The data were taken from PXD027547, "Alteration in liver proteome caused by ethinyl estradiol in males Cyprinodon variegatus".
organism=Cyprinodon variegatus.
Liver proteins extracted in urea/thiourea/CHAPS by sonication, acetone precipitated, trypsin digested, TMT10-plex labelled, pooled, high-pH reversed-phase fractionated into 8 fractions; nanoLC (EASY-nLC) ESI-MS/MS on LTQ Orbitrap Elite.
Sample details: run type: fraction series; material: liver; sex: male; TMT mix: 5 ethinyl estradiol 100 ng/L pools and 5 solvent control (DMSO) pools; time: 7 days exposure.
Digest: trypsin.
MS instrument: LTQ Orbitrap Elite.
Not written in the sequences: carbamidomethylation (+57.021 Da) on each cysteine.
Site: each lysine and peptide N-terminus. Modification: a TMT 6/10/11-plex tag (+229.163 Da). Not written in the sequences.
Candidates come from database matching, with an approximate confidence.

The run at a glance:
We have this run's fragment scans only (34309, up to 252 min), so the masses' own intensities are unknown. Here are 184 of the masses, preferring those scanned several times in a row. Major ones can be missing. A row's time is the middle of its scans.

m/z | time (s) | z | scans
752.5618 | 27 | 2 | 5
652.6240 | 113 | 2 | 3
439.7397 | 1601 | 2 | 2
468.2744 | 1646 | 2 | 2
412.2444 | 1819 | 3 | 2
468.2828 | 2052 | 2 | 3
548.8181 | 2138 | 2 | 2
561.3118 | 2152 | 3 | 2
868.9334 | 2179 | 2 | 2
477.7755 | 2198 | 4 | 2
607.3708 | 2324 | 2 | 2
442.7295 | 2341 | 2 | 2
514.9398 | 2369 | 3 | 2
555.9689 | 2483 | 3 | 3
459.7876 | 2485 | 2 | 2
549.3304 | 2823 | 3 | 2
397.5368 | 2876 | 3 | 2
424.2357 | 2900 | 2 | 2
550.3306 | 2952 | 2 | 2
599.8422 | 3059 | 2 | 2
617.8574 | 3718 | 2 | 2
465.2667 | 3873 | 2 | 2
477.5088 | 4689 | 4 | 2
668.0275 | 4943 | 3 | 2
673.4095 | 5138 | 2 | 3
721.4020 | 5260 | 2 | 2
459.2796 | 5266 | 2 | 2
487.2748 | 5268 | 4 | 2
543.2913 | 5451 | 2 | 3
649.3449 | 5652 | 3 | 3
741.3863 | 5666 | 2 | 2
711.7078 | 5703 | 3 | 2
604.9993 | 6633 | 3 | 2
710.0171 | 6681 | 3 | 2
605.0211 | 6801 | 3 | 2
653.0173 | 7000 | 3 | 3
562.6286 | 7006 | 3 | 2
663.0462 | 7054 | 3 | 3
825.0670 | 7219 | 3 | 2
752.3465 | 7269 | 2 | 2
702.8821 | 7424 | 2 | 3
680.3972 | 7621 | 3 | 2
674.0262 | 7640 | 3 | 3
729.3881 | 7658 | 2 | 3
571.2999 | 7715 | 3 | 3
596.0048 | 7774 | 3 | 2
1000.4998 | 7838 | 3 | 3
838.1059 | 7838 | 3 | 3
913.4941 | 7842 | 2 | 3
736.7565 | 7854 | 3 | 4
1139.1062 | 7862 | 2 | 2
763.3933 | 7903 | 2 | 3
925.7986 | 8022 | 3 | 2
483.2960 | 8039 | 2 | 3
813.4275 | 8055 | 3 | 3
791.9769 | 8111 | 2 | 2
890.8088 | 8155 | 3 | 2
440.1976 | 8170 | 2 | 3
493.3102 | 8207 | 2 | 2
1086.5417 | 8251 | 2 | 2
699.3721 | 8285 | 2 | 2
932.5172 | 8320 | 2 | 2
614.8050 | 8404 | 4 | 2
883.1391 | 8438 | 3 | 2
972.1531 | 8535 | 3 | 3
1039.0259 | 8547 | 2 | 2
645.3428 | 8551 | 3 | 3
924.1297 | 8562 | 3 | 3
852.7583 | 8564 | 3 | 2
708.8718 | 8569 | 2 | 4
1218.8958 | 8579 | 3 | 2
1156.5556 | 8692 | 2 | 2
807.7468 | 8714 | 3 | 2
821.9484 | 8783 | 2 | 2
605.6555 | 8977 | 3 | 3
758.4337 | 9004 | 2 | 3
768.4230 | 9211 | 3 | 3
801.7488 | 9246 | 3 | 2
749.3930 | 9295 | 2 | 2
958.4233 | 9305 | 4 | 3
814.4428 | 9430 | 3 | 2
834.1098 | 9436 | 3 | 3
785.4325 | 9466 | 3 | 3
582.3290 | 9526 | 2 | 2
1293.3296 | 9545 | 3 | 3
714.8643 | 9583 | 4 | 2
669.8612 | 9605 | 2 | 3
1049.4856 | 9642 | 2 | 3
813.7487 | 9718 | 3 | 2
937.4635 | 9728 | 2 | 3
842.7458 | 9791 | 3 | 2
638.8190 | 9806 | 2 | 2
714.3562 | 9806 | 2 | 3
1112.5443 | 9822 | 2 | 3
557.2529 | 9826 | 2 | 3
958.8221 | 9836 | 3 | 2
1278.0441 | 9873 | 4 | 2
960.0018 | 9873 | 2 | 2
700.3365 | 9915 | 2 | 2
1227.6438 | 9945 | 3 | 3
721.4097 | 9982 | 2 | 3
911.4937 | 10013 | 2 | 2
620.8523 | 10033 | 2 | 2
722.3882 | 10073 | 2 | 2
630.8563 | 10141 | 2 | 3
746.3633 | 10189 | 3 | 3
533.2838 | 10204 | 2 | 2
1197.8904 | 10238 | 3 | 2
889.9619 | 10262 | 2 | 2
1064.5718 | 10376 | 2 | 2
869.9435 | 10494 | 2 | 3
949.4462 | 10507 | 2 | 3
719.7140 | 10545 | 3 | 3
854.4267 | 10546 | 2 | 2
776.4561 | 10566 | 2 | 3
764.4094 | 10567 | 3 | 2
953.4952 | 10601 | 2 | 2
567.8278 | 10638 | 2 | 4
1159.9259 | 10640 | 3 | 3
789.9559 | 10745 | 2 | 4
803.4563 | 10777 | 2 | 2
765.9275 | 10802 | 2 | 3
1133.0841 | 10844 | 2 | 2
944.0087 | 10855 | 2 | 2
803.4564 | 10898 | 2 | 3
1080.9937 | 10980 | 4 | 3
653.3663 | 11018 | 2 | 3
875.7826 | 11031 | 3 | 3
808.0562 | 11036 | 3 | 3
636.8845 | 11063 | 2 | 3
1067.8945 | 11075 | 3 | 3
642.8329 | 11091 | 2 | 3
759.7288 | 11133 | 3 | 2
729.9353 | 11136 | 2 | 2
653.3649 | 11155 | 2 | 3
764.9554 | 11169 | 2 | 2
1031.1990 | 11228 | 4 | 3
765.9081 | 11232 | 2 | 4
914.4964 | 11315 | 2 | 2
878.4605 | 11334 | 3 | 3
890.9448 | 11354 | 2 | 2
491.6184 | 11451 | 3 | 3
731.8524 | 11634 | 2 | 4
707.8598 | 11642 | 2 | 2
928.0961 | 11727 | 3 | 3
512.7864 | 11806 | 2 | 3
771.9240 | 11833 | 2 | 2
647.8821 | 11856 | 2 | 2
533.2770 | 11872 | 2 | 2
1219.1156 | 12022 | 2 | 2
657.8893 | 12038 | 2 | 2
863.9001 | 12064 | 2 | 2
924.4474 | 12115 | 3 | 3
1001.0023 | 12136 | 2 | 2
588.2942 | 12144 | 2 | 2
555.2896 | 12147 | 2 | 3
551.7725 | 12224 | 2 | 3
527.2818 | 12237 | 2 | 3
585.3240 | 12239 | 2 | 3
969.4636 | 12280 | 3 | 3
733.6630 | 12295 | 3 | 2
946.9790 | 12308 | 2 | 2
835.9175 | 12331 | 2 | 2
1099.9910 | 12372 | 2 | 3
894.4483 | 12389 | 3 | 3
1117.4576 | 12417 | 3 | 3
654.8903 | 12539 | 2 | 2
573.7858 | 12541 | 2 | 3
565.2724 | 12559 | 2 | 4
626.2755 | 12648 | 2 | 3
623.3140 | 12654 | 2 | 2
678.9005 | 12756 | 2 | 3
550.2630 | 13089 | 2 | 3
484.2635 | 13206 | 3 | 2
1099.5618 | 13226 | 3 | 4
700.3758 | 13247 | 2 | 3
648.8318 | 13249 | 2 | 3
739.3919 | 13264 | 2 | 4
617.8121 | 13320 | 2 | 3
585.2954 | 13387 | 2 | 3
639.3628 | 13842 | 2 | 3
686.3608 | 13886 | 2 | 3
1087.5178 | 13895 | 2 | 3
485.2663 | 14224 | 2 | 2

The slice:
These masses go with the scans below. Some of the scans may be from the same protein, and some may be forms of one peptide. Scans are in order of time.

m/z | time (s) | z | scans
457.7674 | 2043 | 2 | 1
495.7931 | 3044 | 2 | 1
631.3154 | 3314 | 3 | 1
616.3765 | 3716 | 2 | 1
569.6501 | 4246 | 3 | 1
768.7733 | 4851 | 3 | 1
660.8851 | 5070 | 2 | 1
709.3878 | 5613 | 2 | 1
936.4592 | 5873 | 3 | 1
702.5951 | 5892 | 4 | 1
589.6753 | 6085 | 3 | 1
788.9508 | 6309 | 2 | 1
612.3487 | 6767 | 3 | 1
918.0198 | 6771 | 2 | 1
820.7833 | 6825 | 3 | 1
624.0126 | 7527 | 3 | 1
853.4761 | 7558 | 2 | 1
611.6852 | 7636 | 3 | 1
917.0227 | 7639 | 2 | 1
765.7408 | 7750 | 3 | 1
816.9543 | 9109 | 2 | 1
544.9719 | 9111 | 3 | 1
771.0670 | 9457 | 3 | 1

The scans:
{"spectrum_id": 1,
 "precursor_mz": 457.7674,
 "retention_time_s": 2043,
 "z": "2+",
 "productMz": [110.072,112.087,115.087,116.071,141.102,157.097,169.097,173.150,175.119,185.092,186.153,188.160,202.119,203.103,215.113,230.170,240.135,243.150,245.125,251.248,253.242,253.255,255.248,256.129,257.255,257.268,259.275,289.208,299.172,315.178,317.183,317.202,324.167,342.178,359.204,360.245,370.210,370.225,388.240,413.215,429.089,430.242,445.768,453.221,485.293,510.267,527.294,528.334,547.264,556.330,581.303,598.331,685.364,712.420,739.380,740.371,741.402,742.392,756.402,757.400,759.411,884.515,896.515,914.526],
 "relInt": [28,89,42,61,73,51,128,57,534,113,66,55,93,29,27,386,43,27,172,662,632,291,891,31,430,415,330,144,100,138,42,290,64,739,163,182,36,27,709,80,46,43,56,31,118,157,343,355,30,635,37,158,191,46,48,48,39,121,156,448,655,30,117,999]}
Sequence: SAPAPSR
Probability: 75%
Source protein: Ribosome binding protein 1a (A0A3Q2ECP7), if the peptide is right
Peak labels:
ion	m/z
y1	175.12
y3	359.20
y4	430.24
y5	527.29
y6	598.33
b1	317.20
b2	388.24
b3	485.29
b4	556.33
y2-NH3	245.13
y3-NH3	342.18
y4-NH3	413.22
y5-NH3	510.27
y6-NH3	581.30
b2-H2O	370.23
a1	289.21
a2	360.25
a4	528.33
precursor	914.53
internal-APA	240.14
internal-APS	256.13
imm R-NH3	112.09
tag ion	230.17

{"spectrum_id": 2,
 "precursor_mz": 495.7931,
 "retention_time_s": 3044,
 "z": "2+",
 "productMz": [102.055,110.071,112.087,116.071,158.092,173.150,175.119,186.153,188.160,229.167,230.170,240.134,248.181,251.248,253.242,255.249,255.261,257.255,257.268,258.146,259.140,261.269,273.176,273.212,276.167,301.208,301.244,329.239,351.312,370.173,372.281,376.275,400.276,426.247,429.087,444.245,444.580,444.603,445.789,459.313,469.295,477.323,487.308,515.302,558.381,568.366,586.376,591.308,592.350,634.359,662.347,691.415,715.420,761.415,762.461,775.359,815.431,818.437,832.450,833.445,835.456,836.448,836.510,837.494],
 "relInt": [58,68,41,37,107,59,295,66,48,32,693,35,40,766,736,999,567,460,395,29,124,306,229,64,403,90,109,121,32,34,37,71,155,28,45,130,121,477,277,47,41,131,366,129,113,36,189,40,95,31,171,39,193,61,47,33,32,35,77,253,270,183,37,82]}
Sequence: VASVETR
Probability: 85%
Source protein: Ribosome binding protein 1a (A0A3Q2ECP7)
Peak labels:
ion	m/z
y1	175.12
y2	276.17
y5	591.31
y6	662.35
b1	329.24
b2	400.28
b3	487.31
b4	586.38
b5	715.42
y1-NH3	158.09
y2-NH3	259.14
b3-H2O	469.30
b4-H2O	568.37
a1	301.24
a2	372.28
a3	459.31
a4	558.38
internal-ASV-H2O	240.13
internal-ASV	258.15
imm E	102.06
imm R-NH3	112.09
tag ion	230.17

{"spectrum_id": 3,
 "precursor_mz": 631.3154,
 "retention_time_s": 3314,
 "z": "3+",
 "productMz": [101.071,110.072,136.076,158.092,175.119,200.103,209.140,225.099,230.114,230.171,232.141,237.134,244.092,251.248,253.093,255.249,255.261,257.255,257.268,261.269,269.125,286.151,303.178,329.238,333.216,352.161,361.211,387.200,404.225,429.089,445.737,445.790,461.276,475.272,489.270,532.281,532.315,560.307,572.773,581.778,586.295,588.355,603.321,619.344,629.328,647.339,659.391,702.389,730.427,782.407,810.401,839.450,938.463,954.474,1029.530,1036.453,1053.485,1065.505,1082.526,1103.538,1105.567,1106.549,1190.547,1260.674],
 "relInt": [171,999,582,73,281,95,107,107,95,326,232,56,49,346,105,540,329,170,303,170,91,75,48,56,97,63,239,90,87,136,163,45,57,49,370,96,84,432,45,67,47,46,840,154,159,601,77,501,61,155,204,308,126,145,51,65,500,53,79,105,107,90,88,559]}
Sequence: MQASYQDHVAQTQR
Probability: 99%
Source protein: Ribosome binding protein 1a (A0A3Q2ECP7)
Peak labels:
ion	m/z
y1	175.12
y2	303.18
y3	404.23
y4	532.28
y5	603.32
y6	702.39
y7	839.45
y8	954.47
y9	1082.53
b1	361.21
b2	489.27
b3	560.31
b4	647.34
b5	810.40
b6	938.46
b7	1053.49
b8	1190.55
y1-NH3	158.09
y2-NH3	286.15
y3-NH3	387.20
y5-NH3	586.30
y9-NH3	1065.51
b4-H2O	629.33
b7-NH3	1036.45
a1	333.22
a2	461.28
a3	532.32
a4	619.34
a5	782.41
internal-QA	200.10
internal-HV-CO	209.14
internal-DH-CO	225.10
internal-QT	230.11
internal-HV	237.13
internal-QD	244.09
internal-DH	253.09
internal-DHV	352.16
imm Q	101.07
imm H	110.07
imm Y	136.08
tag ion	230.17

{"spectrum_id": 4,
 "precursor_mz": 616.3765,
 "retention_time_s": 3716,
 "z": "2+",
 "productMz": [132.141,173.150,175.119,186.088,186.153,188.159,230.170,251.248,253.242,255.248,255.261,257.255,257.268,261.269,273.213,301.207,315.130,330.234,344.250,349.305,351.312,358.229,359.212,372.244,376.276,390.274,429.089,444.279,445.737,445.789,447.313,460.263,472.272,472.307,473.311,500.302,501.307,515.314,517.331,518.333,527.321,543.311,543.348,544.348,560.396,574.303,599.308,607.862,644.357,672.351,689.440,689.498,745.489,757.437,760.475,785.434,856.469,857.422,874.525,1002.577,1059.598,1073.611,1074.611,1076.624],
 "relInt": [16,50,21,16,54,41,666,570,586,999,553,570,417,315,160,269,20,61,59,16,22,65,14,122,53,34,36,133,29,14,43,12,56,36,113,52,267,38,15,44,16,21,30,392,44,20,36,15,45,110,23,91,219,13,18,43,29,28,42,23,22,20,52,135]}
Sequence: QNAELAK
Probability: 90%
Source protein: Ribosome binding protein 1a (A0A3Q2ECP7)
Peak labels:
ion	m/z
y1	376.28
y2	447.31
y3	560.40
y4	689.44
y5	760.48
y6	874.53
b1	358.23
b2	472.27
b3	543.31
b4	672.35
b5	785.43
b6	856.47
a1	330.23
a2	444.28
a3	515.31
a4	644.36
a5	757.44
precursor-NH3++	607.86
tag ion	230.17

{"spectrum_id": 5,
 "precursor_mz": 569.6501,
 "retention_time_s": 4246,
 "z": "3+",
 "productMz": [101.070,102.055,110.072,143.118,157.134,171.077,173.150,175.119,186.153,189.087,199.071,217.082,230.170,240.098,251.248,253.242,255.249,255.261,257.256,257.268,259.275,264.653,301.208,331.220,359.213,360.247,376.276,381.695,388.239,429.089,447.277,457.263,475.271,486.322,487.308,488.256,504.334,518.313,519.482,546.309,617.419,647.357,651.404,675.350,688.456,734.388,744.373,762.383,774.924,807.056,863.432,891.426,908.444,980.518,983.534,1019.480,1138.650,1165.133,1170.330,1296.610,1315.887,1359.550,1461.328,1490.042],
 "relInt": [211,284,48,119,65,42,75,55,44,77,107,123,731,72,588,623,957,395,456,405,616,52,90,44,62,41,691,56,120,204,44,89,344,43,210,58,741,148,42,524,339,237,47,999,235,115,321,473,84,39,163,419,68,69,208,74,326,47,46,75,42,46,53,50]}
Sequence: ASSAESEQALQK
Probability: 99%
Source protein: Ribosome binding protein 1a (A0A3Q2ECP7)
Peak labels:
ion	m/z
y1	376.28
y2	504.33
y3	617.42
y4	688.46
b1	301.21
b2	388.24
b3	475.27
b4	546.31
b5	675.35
b6	762.38
b7	891.43
b8	1019.48
y2-H2O	486.32
y2-NH3	487.31
b3-H2O	457.26
b6-H2O	744.37
a2	360.25
a3	447.28
a4	518.31
a5	647.36
a6	734.39
a7	863.43
internal-ES-CO	189.09
internal-ES-H2O	199.07
internal-ES	217.08
imm Q	101.07
imm E	102.06
tag ion	230.17

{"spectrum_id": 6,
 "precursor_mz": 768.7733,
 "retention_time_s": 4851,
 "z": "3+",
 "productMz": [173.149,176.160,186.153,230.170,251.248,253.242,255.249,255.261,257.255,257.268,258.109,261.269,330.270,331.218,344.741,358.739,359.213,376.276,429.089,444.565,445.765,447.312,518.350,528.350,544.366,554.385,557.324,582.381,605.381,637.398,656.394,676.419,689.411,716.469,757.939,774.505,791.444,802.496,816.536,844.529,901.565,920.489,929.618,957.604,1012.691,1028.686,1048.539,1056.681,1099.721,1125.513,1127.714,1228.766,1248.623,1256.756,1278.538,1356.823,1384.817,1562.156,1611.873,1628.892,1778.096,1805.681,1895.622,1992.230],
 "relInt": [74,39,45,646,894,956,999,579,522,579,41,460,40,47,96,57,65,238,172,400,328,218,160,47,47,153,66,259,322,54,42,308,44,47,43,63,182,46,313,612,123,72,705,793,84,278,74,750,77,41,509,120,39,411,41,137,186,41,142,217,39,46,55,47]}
Sequence: EKQLVAEQEDASAAK
Probability: 99%
Source protein: Ribosome binding protein 1a (A0A3Q2ECP7)
Peak labels:
ion	m/z
y1	376.28
y2	447.31
y3	518.35
y4	605.38
y5	676.42
y6	791.44
y7	920.49
y8	1048.54
y10	1248.62
b1	359.21
b2	716.47
b2++	358.74
b3	844.53
b4	957.60
b5	1056.68
b6	1127.71
b7	1256.76
b8	1384.82
b10	1628.89
b10-NH3	1611.87
a1	331.22
a3	816.54
a4	929.62
a5	1028.69
a6	1099.72
a7	1228.77
a8	1356.82
tag ion	230.17

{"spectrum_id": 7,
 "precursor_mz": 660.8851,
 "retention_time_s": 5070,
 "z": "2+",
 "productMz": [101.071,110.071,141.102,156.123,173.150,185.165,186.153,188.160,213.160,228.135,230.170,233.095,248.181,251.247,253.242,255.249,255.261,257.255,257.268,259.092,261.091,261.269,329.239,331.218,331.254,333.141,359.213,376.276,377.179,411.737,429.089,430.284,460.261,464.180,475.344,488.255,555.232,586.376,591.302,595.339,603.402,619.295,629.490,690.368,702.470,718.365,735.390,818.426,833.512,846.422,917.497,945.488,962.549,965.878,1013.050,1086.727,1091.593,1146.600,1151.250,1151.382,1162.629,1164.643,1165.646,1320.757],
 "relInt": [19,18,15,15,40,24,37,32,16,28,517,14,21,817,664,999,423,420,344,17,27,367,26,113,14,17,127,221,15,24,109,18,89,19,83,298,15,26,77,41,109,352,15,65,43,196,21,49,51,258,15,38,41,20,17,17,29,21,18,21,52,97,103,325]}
Sequence: EEMVQVK
Probability: 99%
Source protein: Ribosome binding protein 1a (A0A3Q2ECP7)
Peak labels:
ion	m/z
y1	376.28
y2	475.34
y3	603.40
y4	702.47
y5	833.51
y6	962.55
b1	359.21
b2	488.26
b3	619.30
b4	718.37
b5	846.42
b6	945.49
y3-NH3	586.38
a1	331.22
a2	460.26
a3	591.30
a4	690.37
a5	818.43
a6	917.50
precursor	1320.76
imm Q	101.07
tag ion	230.17

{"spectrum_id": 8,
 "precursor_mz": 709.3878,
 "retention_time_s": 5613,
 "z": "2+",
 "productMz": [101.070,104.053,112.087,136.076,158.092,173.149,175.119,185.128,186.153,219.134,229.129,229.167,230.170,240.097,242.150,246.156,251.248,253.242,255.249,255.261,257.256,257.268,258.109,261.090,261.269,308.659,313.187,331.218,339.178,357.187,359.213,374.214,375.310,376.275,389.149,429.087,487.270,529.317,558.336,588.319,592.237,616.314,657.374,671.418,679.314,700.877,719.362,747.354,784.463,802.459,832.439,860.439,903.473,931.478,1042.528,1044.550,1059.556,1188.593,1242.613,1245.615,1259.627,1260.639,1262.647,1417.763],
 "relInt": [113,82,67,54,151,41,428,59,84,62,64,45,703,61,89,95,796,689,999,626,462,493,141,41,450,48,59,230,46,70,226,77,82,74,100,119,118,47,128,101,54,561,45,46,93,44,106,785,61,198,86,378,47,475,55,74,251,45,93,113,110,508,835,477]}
Sequence: EQEMIALQAR
Probability: 99%
Source protein: Ribosome binding protein 1a (A0A3Q2ECP7)
Peak labels:
ion	m/z
y1	175.12
y2	246.16
y3	374.21
y5	558.34
y6	671.42
y7	802.46
y9	1059.56
b1	359.21
b2	487.27
b3	616.31
b4	747.35
b5	860.44
b6	931.48
b7	1044.55
y1-NH3	158.09
y2-NH3	229.13
y3-NH3	357.19
y9-NH3	1042.53
a1	331.22
a3	588.32
a4	719.36
a5	832.44
precursor-NH3++	700.88
precursor	1417.76
internal-ALQ	313.19
internal-QEM	389.15
imm Q	101.07
imm M	104.05
imm R-NH3	112.09
tag ion	230.17

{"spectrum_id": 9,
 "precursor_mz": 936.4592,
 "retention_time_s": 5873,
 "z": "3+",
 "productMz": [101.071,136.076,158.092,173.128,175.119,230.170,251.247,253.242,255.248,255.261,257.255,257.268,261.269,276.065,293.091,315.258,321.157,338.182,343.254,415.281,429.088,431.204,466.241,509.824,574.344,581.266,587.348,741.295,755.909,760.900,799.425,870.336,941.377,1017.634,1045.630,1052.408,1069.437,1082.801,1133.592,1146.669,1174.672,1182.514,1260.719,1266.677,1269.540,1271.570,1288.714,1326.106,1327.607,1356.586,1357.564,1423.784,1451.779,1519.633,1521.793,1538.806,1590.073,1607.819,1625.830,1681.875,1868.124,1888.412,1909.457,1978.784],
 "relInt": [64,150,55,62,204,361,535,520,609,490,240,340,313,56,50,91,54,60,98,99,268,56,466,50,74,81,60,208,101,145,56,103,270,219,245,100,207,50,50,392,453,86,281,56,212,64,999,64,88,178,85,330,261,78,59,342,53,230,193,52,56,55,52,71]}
Sequence: LKESEENYSSLQAECDQYR
Probability: 99%
Source protein: Ribosome binding protein 1a (A0A3Q2ECP7)
Peak labels:
ion	m/z
y1	175.12
y2	338.18
y3	466.24
y4	581.27
y5	741.30
y6	870.34
y7	941.38
y8	1069.44
y9	1182.51
y10	1269.54
y11	1356.59
y12	1519.63
y16	1978.78
b1	343.25
b3++	415.28
b5	1045.63
b6	1174.67
b7	1288.71
b8	1451.78
b9	1538.81
b10	1625.83
y1-NH3	158.09
y2-NH3	321.16
y8-NH3	1052.41
b9-NH3	1521.79
b9-H2O++	760.90
b10-H2O	1607.82
a1	315.26
a5	1017.63
a6	1146.67
a7	1260.72
a8	1423.78
internal-CD	276.07
imm Q	101.07
imm Y	136.08
tag ion	230.17

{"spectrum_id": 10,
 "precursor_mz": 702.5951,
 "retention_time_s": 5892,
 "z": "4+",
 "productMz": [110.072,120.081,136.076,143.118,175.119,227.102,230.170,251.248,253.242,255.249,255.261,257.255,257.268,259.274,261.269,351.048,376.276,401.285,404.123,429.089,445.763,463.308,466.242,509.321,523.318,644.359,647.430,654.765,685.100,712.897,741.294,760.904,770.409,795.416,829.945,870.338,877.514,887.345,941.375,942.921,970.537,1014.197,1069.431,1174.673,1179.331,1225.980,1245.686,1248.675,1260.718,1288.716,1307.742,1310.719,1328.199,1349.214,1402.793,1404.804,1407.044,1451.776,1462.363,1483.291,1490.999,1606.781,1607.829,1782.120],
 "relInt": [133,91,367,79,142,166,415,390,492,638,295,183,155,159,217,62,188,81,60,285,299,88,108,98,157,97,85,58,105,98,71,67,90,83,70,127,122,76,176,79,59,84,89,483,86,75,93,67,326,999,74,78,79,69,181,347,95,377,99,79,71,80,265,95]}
Same neutral mass as scan 9, in a different charge state and at about the same time. The peaks in common include that scan's b7, b8, y1, y3, y5, y6, y7 and y8.
Sequence: LKESEENYSSLQAECDQYR
Probability: 99%
Source protein: Ribosome binding protein 1a (A0A3Q2ECP7)
Peak labels:
ion	m/z
y1	175.12
y3	466.24
y5	741.29
y6	870.34
y7	941.38
y8	1069.43
b5++	523.32
b6	1174.67
b7	1288.72
b8	1451.78
b9-H2O++	760.90
b10-H2O	1607.83
a7	1260.72
internal-CDQ	404.12
imm Y	136.08
tag ion	230.17

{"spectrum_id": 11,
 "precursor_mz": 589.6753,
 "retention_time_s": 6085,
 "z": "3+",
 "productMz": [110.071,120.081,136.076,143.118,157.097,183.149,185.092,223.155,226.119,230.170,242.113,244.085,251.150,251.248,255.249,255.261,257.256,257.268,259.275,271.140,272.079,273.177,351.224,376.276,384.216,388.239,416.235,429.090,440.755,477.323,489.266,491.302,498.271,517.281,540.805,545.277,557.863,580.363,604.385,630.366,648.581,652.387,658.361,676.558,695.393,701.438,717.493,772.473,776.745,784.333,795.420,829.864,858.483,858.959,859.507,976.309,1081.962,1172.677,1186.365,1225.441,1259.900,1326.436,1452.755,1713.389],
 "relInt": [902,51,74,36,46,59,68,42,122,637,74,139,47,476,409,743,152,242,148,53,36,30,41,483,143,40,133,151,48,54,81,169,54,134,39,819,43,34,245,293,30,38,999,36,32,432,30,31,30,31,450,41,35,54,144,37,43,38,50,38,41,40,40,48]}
Sequence: GEELHLSAPLDK
Probability: 99%
Source protein: Alpha glucosidase 2 (A0A3Q2D1K1)
Peak labels:
ion	m/z
y1	376.28
y2	491.30
y3	604.39
y4	701.44
y4++	351.22
y5	772.47
y6	859.51
b2	416.24
b3	545.28
b4	658.36
b5	795.42
b7++	498.27
b7-H2O++	489.27
a2	388.24
a3	517.28
a4	630.37
internal-LH-CO	223.16
internal-LH	251.15
imm H	110.07
tag ion	230.17

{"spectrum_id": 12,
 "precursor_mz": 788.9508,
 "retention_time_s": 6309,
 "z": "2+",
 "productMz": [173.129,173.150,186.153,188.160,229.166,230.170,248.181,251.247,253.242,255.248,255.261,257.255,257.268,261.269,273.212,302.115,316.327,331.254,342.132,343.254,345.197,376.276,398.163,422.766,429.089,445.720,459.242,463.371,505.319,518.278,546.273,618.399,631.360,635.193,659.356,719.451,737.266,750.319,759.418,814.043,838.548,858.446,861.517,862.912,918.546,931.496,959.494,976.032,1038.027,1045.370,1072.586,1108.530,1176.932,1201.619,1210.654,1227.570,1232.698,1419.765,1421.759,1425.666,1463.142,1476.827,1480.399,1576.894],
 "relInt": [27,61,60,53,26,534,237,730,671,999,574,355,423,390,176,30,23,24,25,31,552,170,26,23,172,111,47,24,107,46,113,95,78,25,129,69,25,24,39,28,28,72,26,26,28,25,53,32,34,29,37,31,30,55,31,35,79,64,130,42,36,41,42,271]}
Sequence: N(+0.98)NSLQATLEK
Probability: 99%
Source protein: Ribosome binding protein 1a (A0A3Q2ECP7)
Peak labels:
ion	m/z
y1	376.28
y2	505.32
y3	618.40
y4	719.45
y6	918.55
y9	1232.70
b1	345.20
b2	459.24
b3	546.27
b4	659.36
b6	858.45
b7	959.49
b8	1072.59
b9	1201.62
a3	518.28
a4	631.36
precursor	1576.89
tag ion	230.17

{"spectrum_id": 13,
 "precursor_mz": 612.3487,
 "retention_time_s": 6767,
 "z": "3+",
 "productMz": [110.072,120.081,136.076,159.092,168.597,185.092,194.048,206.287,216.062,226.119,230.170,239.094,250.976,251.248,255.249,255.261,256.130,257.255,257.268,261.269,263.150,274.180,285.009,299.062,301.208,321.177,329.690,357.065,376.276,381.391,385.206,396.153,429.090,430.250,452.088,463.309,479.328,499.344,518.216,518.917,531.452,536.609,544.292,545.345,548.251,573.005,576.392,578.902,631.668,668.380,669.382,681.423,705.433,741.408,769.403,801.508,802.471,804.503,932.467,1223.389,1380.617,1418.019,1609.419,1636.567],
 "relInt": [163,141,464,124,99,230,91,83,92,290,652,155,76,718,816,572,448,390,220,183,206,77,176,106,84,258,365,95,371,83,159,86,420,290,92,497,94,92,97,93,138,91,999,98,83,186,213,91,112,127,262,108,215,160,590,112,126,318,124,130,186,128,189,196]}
Sequence: AENPQYVVELSK
Probability: 99%
Source protein: Alpha glucosidase 2 (A0A3Q2D1K1)
Peak labels:
ion	m/z
y1	376.28
y2	463.31
y3	576.39
y4	705.43
y5	804.50
b1	301.21
b2	430.25
b3	544.29
b5	769.40
b6	932.47
a5	741.41
imm Y	136.08
tag ion	230.17

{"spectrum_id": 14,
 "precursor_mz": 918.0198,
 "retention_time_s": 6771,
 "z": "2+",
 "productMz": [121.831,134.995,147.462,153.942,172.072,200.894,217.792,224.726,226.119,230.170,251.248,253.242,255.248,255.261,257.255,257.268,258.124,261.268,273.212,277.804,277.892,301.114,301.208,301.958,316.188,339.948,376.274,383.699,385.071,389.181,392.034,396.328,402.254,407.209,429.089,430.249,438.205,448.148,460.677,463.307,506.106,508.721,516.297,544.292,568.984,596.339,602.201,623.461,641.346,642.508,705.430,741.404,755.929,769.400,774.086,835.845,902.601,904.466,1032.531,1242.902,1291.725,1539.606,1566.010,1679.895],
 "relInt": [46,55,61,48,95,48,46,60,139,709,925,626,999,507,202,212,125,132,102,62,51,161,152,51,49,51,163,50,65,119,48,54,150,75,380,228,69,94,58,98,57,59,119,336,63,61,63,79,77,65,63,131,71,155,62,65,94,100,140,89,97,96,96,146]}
The same neutral mass as scan 13, at another charge and at about the same time. Recurring here: scan 13's b1, b2, b3, b5, y1, y2 and y4.
Sequence: AENPQYVVELSK
Probability: 99%
Source protein: Alpha glucosidase 2 (A0A3Q2D1K1)
Peak labels:
ion	m/z
y1	376.27
y2	463.31
y4	705.43
y9	1291.73
b1	301.21
b2	430.25
b3	544.29
b4	641.35
b5	769.40
a1	273.21
a2	402.25
a3	516.30
a5	741.40
tag ion	230.17

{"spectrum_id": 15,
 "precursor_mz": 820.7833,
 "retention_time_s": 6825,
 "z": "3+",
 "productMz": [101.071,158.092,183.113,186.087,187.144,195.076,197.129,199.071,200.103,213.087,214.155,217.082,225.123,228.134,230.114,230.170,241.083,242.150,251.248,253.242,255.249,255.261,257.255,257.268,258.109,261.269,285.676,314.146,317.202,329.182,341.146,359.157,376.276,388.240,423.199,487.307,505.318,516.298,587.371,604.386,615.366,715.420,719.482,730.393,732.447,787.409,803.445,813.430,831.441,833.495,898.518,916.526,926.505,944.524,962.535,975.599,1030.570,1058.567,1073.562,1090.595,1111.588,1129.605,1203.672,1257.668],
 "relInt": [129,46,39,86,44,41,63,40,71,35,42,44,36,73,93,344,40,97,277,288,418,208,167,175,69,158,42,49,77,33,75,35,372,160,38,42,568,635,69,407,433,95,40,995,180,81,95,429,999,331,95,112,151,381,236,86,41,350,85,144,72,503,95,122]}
Sequence: SAQVDTLNAQLQETQVEK
Probability: 99%
Source protein: Ribosome binding protein 1a (A0A3Q2ECP7)
Peak labels:
ion	m/z
y1	376.28
y2	505.32
y3	604.39
y4	732.45
y5	833.50
y6	962.54
y7	1090.60
y8	1203.67
b1	317.20
b2	388.24
b3	516.30
b4	615.37
b5	730.39
b6	831.44
b7	944.52
b8	1058.57
b9	1129.61
b10	1257.67
y2-H2O	487.31
y4-NH3	715.42
y7-NH3	1073.56
b6-H2O	813.43
b7-H2O	926.51
b9-H2O	1111.59
a4	587.37
a6	803.45
a7	916.53
a8	1030.57
internal-NA-CO	158.09
internal-NA	186.09
internal-DT-H2O	199.07
internal-AQ	200.10
internal-QL-CO	214.16
internal-DT	217.08
internal-QV	228.13
internal-TQ	230.11
internal-QL	242.15
internal-QE	258.11
internal-NAQ	314.15
internal-TLN	329.18
internal-QET-H2O	341.15
internal-QET	359.16
imm Q	101.07
tag ion	230.17

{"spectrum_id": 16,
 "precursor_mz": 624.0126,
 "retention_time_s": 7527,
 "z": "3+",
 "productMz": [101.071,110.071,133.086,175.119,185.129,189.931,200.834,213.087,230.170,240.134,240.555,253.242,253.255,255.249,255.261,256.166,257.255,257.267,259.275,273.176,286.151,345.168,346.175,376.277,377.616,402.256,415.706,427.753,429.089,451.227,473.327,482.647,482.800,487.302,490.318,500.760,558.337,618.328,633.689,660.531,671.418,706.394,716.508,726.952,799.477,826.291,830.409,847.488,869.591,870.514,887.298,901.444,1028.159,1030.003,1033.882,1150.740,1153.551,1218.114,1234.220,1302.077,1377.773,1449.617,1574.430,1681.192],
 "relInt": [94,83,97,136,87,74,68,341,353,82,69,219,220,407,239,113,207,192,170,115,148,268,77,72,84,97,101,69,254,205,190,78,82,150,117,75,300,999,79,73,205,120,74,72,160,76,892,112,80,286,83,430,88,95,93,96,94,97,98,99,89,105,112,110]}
Sequence: ATTDPDAVAQLAALQR
Probability: 99%
Source protein: Ribosome binding protein 1a (A0A3Q2ECP7)
Peak labels:
ion	m/z
y1	175.12
y4	487.30
y5	558.34
y6	671.42
y7	799.48
y8	870.51
b2	402.26
b4	618.33
b6	830.41
b7	901.44
y2-NH3	286.15
internal-LAA	256.17
imm Q	101.07
tag ion	230.17

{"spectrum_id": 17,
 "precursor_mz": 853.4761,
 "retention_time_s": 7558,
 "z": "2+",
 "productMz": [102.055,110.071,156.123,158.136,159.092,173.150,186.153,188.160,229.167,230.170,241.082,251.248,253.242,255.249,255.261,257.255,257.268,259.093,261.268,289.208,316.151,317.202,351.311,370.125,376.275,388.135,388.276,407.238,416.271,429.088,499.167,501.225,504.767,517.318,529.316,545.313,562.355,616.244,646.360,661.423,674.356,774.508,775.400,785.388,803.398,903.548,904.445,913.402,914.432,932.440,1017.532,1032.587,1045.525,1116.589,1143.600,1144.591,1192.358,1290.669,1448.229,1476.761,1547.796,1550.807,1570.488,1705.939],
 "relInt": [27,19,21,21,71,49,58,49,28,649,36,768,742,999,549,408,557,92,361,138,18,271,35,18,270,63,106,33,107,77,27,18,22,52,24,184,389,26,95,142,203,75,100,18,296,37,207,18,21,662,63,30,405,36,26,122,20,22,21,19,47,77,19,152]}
Sequence: SVEEEELVWK
Probability: 99%
Source protein: Ribosome binding protein 1a (A0A3Q2ECP7)
Peak labels:
ion	m/z
y1	376.28
y2	562.36
y3	661.42
y4	774.51
y5	903.55
y6	1032.59
y8	1290.67
b1	317.20
b2	416.27
b3	545.31
b4	674.36
b5	803.40
b6	932.44
b7	1045.53
b8	1144.59
b5-H2O	785.39
b6-H2O	914.43
a1	289.21
a2	388.28
a3	517.32
a4	646.36
a5	775.40
a6	904.45
a7	1017.53
precursor	1705.94
internal-EEE-H2O	370.13
internal-EEE	388.14
imm E	102.06
imm W	159.09
tag ion	230.17

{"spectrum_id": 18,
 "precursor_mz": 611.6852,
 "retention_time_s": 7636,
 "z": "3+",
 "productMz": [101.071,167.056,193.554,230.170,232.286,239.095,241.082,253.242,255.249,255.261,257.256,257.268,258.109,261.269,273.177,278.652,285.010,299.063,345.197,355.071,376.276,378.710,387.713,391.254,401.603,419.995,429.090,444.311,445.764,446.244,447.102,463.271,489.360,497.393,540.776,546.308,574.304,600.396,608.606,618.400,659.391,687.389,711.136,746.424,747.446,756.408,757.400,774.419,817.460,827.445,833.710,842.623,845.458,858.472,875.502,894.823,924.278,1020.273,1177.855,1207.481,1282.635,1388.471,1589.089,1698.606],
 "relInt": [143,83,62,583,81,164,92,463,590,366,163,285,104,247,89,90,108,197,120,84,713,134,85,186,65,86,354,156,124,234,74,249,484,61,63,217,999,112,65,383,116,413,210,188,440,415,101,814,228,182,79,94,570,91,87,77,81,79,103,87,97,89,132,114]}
Sequence: DTQLSALQEELK
Probability: 99%
Source protein: Ribosome binding protein 1a (A0A3Q2ECP7)
Peak labels:
ion	m/z
y1	376.28
y2	489.36
y3	618.40
y4	747.45
y5	875.50
y10+++	463.27
b1	345.20
b2	446.24
b3	574.30
b4	687.39
b5	774.42
b6	845.46
y3-H2O	600.40
y5-NH3	858.47
b5-H2O	756.41
b5-NH3	757.40
b6-H2O	827.45
a3	546.31
a4	659.39
a5	746.42
a6	817.46
internal-QE	258.11
imm Q	101.07
tag ion	230.17

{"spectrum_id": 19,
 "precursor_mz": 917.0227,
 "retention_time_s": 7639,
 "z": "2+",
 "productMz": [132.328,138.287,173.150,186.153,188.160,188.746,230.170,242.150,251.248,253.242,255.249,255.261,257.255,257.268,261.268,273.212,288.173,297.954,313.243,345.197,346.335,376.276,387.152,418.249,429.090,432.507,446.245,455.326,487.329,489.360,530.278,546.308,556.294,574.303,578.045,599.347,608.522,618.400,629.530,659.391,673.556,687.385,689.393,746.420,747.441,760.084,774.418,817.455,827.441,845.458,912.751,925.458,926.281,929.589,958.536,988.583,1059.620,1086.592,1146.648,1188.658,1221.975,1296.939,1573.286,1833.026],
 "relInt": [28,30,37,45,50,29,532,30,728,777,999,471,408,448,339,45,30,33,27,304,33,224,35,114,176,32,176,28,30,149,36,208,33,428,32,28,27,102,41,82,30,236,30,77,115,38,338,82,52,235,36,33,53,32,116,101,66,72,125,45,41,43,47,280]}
Same neutral mass as scan 18, at another charge and at about the same time. Recurring here: that scan's b3, b4, b5, b6, y1, y2, y3 and y4.
Sequence: DTQLSALQEELK
Probability: 99%
Source protein: Ribosome binding protein 1a (A0A3Q2ECP7)
Peak labels:
ion	m/z
y1	376.28
y2	489.36
y3	618.40
y4	747.44
y6	988.58
y7	1059.62
y8	1146.65
b1	345.20
b2	446.25
b3	574.30
b4	687.39
b5	774.42
b6	845.46
b7	958.54
b8	1086.59
b3-H2O	556.29
b6-H2O	827.44
a2	418.25
a3	546.31
a4	659.39
a5	746.42
a6	817.46
precursor	1833.03
internal-QEE	387.15
tag ion	230.17

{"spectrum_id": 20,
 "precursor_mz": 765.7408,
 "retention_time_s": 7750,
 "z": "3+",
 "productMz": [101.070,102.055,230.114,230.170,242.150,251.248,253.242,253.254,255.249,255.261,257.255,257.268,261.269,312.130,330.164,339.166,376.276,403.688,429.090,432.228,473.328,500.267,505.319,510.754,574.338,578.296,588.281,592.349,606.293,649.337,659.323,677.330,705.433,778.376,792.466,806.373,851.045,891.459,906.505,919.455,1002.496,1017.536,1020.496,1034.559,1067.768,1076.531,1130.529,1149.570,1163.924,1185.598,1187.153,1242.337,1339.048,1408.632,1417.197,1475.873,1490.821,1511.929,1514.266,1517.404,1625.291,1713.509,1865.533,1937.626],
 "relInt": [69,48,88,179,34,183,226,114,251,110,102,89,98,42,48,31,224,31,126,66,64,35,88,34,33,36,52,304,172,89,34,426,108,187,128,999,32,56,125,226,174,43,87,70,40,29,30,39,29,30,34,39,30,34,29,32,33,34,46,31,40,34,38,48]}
Sequence: SDSSAEITQLQNSLSEK
Probability: 99%
Source protein: Ribosome binding protein 1a (A0A3Q2ECP7)
Peak labels:
ion	m/z
y1	376.28
y2	505.32
y3	592.35
y4	705.43
y5	792.47
y6	906.51
y7	1034.56
b2	432.23
b4	606.29
b5	677.33
b6	806.37
b7	919.46
b8	1020.50
y3-H2O	574.34
y7-NH3	1017.54
b4-H2O	588.28
b5-H2O	659.32
b8-H2O	1002.50
a4	578.30
a5	649.34
a6	778.38
a7	891.46
internal-TQ	230.11
internal-QL	242.15
internal-LSE	330.16
imm Q	101.07
imm E	102.06
tag ion	230.17

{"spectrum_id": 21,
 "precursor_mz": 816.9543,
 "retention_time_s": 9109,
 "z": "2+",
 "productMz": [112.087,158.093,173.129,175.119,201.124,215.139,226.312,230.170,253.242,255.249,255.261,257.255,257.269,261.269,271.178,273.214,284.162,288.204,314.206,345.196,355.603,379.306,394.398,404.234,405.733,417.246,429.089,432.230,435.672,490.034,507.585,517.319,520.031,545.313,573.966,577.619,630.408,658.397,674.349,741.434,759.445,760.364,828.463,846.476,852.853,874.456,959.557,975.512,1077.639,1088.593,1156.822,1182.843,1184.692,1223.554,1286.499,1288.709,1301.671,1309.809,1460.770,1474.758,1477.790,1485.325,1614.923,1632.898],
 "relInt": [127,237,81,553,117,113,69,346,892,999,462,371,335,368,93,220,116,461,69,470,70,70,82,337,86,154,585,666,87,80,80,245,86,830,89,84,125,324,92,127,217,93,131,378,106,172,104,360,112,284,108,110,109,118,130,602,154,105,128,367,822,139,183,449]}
Sequence: DSLITSLQEELR
Probability: 99%
Source protein: Ribosome binding protein 1a (A0A3Q2ECP7)
Peak labels:
ion	m/z
y1	175.12
y2	288.20
y3	417.25
y5	674.35
y7	874.46
y8	975.51
y9	1088.59
y11	1288.71
b1	345.20
b2	432.23
b3	545.31
b4	658.40
b5	759.45
b6	846.48
b7	959.56
y1-NH3	158.09
y2-NH3	271.18
b5-H2O	741.43
b6-H2O	828.46
a2	404.23
a3	517.32
precursor	1632.90
internal-SL-CO	173.13
internal-SL	201.12
internal-IT	215.14
internal-SLI	314.21
imm R-NH3	112.09
tag ion	230.17

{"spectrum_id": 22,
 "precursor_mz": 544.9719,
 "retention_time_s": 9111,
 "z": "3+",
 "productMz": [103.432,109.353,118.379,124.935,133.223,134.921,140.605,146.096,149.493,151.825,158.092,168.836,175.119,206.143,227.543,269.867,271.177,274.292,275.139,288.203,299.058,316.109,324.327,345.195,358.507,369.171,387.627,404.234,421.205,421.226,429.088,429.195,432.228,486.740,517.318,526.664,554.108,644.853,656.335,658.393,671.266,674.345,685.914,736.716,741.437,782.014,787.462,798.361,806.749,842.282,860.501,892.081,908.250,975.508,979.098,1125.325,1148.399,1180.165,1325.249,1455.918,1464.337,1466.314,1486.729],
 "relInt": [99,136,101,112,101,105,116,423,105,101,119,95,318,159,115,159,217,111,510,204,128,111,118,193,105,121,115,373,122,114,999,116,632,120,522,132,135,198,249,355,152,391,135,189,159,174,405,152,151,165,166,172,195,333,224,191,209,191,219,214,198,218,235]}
The same neutral mass as scan 21, in a different charge state and at about the same time. Shared peaks include scan 21's b1, b2, b4, y1, y2, y5 and y8.
Sequence: DSLITSLQEELR
Probability: 99%
Source protein: Ribosome binding protein 1a (A0A3Q2ECP7)
Peak labels:
ion	m/z
y1	175.12
y2	288.20
y5	674.35
y8	975.51
y11++	644.85
b1	345.20
b2	432.23
b4	658.39
y1-NH3	158.09
y2-NH3	271.18
y5-H2O	656.34
b5-H2O	741.44
a2	404.23
a3	517.32

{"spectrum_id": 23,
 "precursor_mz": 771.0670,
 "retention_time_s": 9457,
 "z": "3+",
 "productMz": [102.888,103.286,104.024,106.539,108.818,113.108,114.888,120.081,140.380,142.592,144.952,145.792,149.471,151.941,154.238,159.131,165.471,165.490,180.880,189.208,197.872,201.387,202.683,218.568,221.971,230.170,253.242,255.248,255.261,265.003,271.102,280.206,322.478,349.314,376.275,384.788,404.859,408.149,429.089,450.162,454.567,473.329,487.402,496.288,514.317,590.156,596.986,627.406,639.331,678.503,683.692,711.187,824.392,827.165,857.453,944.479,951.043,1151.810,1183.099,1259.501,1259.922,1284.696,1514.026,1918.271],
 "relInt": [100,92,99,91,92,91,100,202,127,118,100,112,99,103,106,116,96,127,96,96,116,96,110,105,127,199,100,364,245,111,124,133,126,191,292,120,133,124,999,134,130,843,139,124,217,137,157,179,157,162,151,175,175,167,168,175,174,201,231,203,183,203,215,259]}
Sequence: VQGLDDSQEFFDIDPK
Probability: 90%
Source protein: FERM, ARHGEF and pleckstrin domain-containing protein 2 (A0A3Q2EBR0)
Peak labels:
ion	m/z
y1	376.28
y2	473.33
b3	514.32
b4	627.41
b6	857.45
b7	944.48
imm F	120.08
tag ion	230.17

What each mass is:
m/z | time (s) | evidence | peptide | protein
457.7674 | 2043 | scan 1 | SAPAPSR (uncertain) | Ribosome binding protein 1a (A0A3Q2ECP7), if the peptide is right
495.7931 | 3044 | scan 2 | VASVETR | Ribosome binding protein 1a (A0A3Q2ECP7)
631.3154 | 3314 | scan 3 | MQASYQDHVAQTQR | Ribosome binding protein 1a (A0A3Q2ECP7)
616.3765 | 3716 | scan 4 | QNAELAK | Ribosome binding protein 1a (A0A3Q2ECP7)
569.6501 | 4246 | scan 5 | ASSAESEQALQK | Ribosome binding protein 1a (A0A3Q2ECP7)
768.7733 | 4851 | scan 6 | EKQLVAEQEDASAAK | Ribosome binding protein 1a (A0A3Q2ECP7)
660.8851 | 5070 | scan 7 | EEMVQVK | Ribosome binding protein 1a (A0A3Q2ECP7)
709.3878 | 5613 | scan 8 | EQEMIALQAR | Ribosome binding protein 1a (A0A3Q2ECP7)
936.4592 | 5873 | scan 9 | LKESEENYSSLQAECDQYR | Ribosome binding protein 1a (A0A3Q2ECP7)
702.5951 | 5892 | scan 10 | LKESEENYSSLQAECDQYR | Ribosome binding protein 1a (A0A3Q2ECP7)
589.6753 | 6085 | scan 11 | GEELHLSAPLDK | Alpha glucosidase 2 (A0A3Q2D1K1)
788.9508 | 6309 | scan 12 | N(+0.98)NSLQATLEK | Ribosome binding protein 1a (A0A3Q2ECP7)
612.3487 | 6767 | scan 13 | AENPQYVVELSK | Alpha glucosidase 2 (A0A3Q2D1K1)
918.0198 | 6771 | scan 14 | AENPQYVVELSK | Alpha glucosidase 2 (A0A3Q2D1K1)
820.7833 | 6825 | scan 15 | SAQVDTLNAQLQETQVEK | Ribosome binding protein 1a (A0A3Q2ECP7)
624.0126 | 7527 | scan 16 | ATTDPDAVAQLAALQR | Ribosome binding protein 1a (A0A3Q2ECP7)
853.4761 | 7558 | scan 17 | SVEEEELVWK | Ribosome binding protein 1a (A0A3Q2ECP7)
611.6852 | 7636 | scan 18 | DTQLSALQEELK | Ribosome binding protein 1a (A0A3Q2ECP7)
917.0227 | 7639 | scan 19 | DTQLSALQEELK | Ribosome binding protein 1a (A0A3Q2ECP7)
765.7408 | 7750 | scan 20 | SDSSAEITQLQNSLSEK | Ribosome binding protein 1a (A0A3Q2ECP7)
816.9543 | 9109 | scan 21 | DSLITSLQEELR | Ribosome binding protein 1a (A0A3Q2ECP7)
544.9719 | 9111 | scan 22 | DSLITSLQEELR | Ribosome binding protein 1a (A0A3Q2ECP7)
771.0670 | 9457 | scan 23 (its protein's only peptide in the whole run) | VQGLDDSQEFFDIDPK | FERM, ARHGEF and pleckstrin domain-containing protein 2 (A0A3Q2EBR0) (rests on one peptide)

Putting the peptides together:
- Scans 2, 3, 4, 5, 6, 7, 8, 9, 10, 12, 15, 16, 17, 18, 19, 20, 21 and 22: 15 peptides of Ribosome binding protein 1a (A0A3Q2ECP7). These scans cover residues 402-416, 433-439, 448-471, 516-522, 567-578, 594-603, 629-646, 691-702, 742-748, 752-780, 784-799, 853-871 and 887-896 of its 1127 residues. Scan 1 may belong here too.
- Scans 11, 13 and 14: 2 peptides of Alpha glucosidase 2 (A0A3Q2D1K1). These scans cover residues 241-252 and 822-833 of its 971 residues.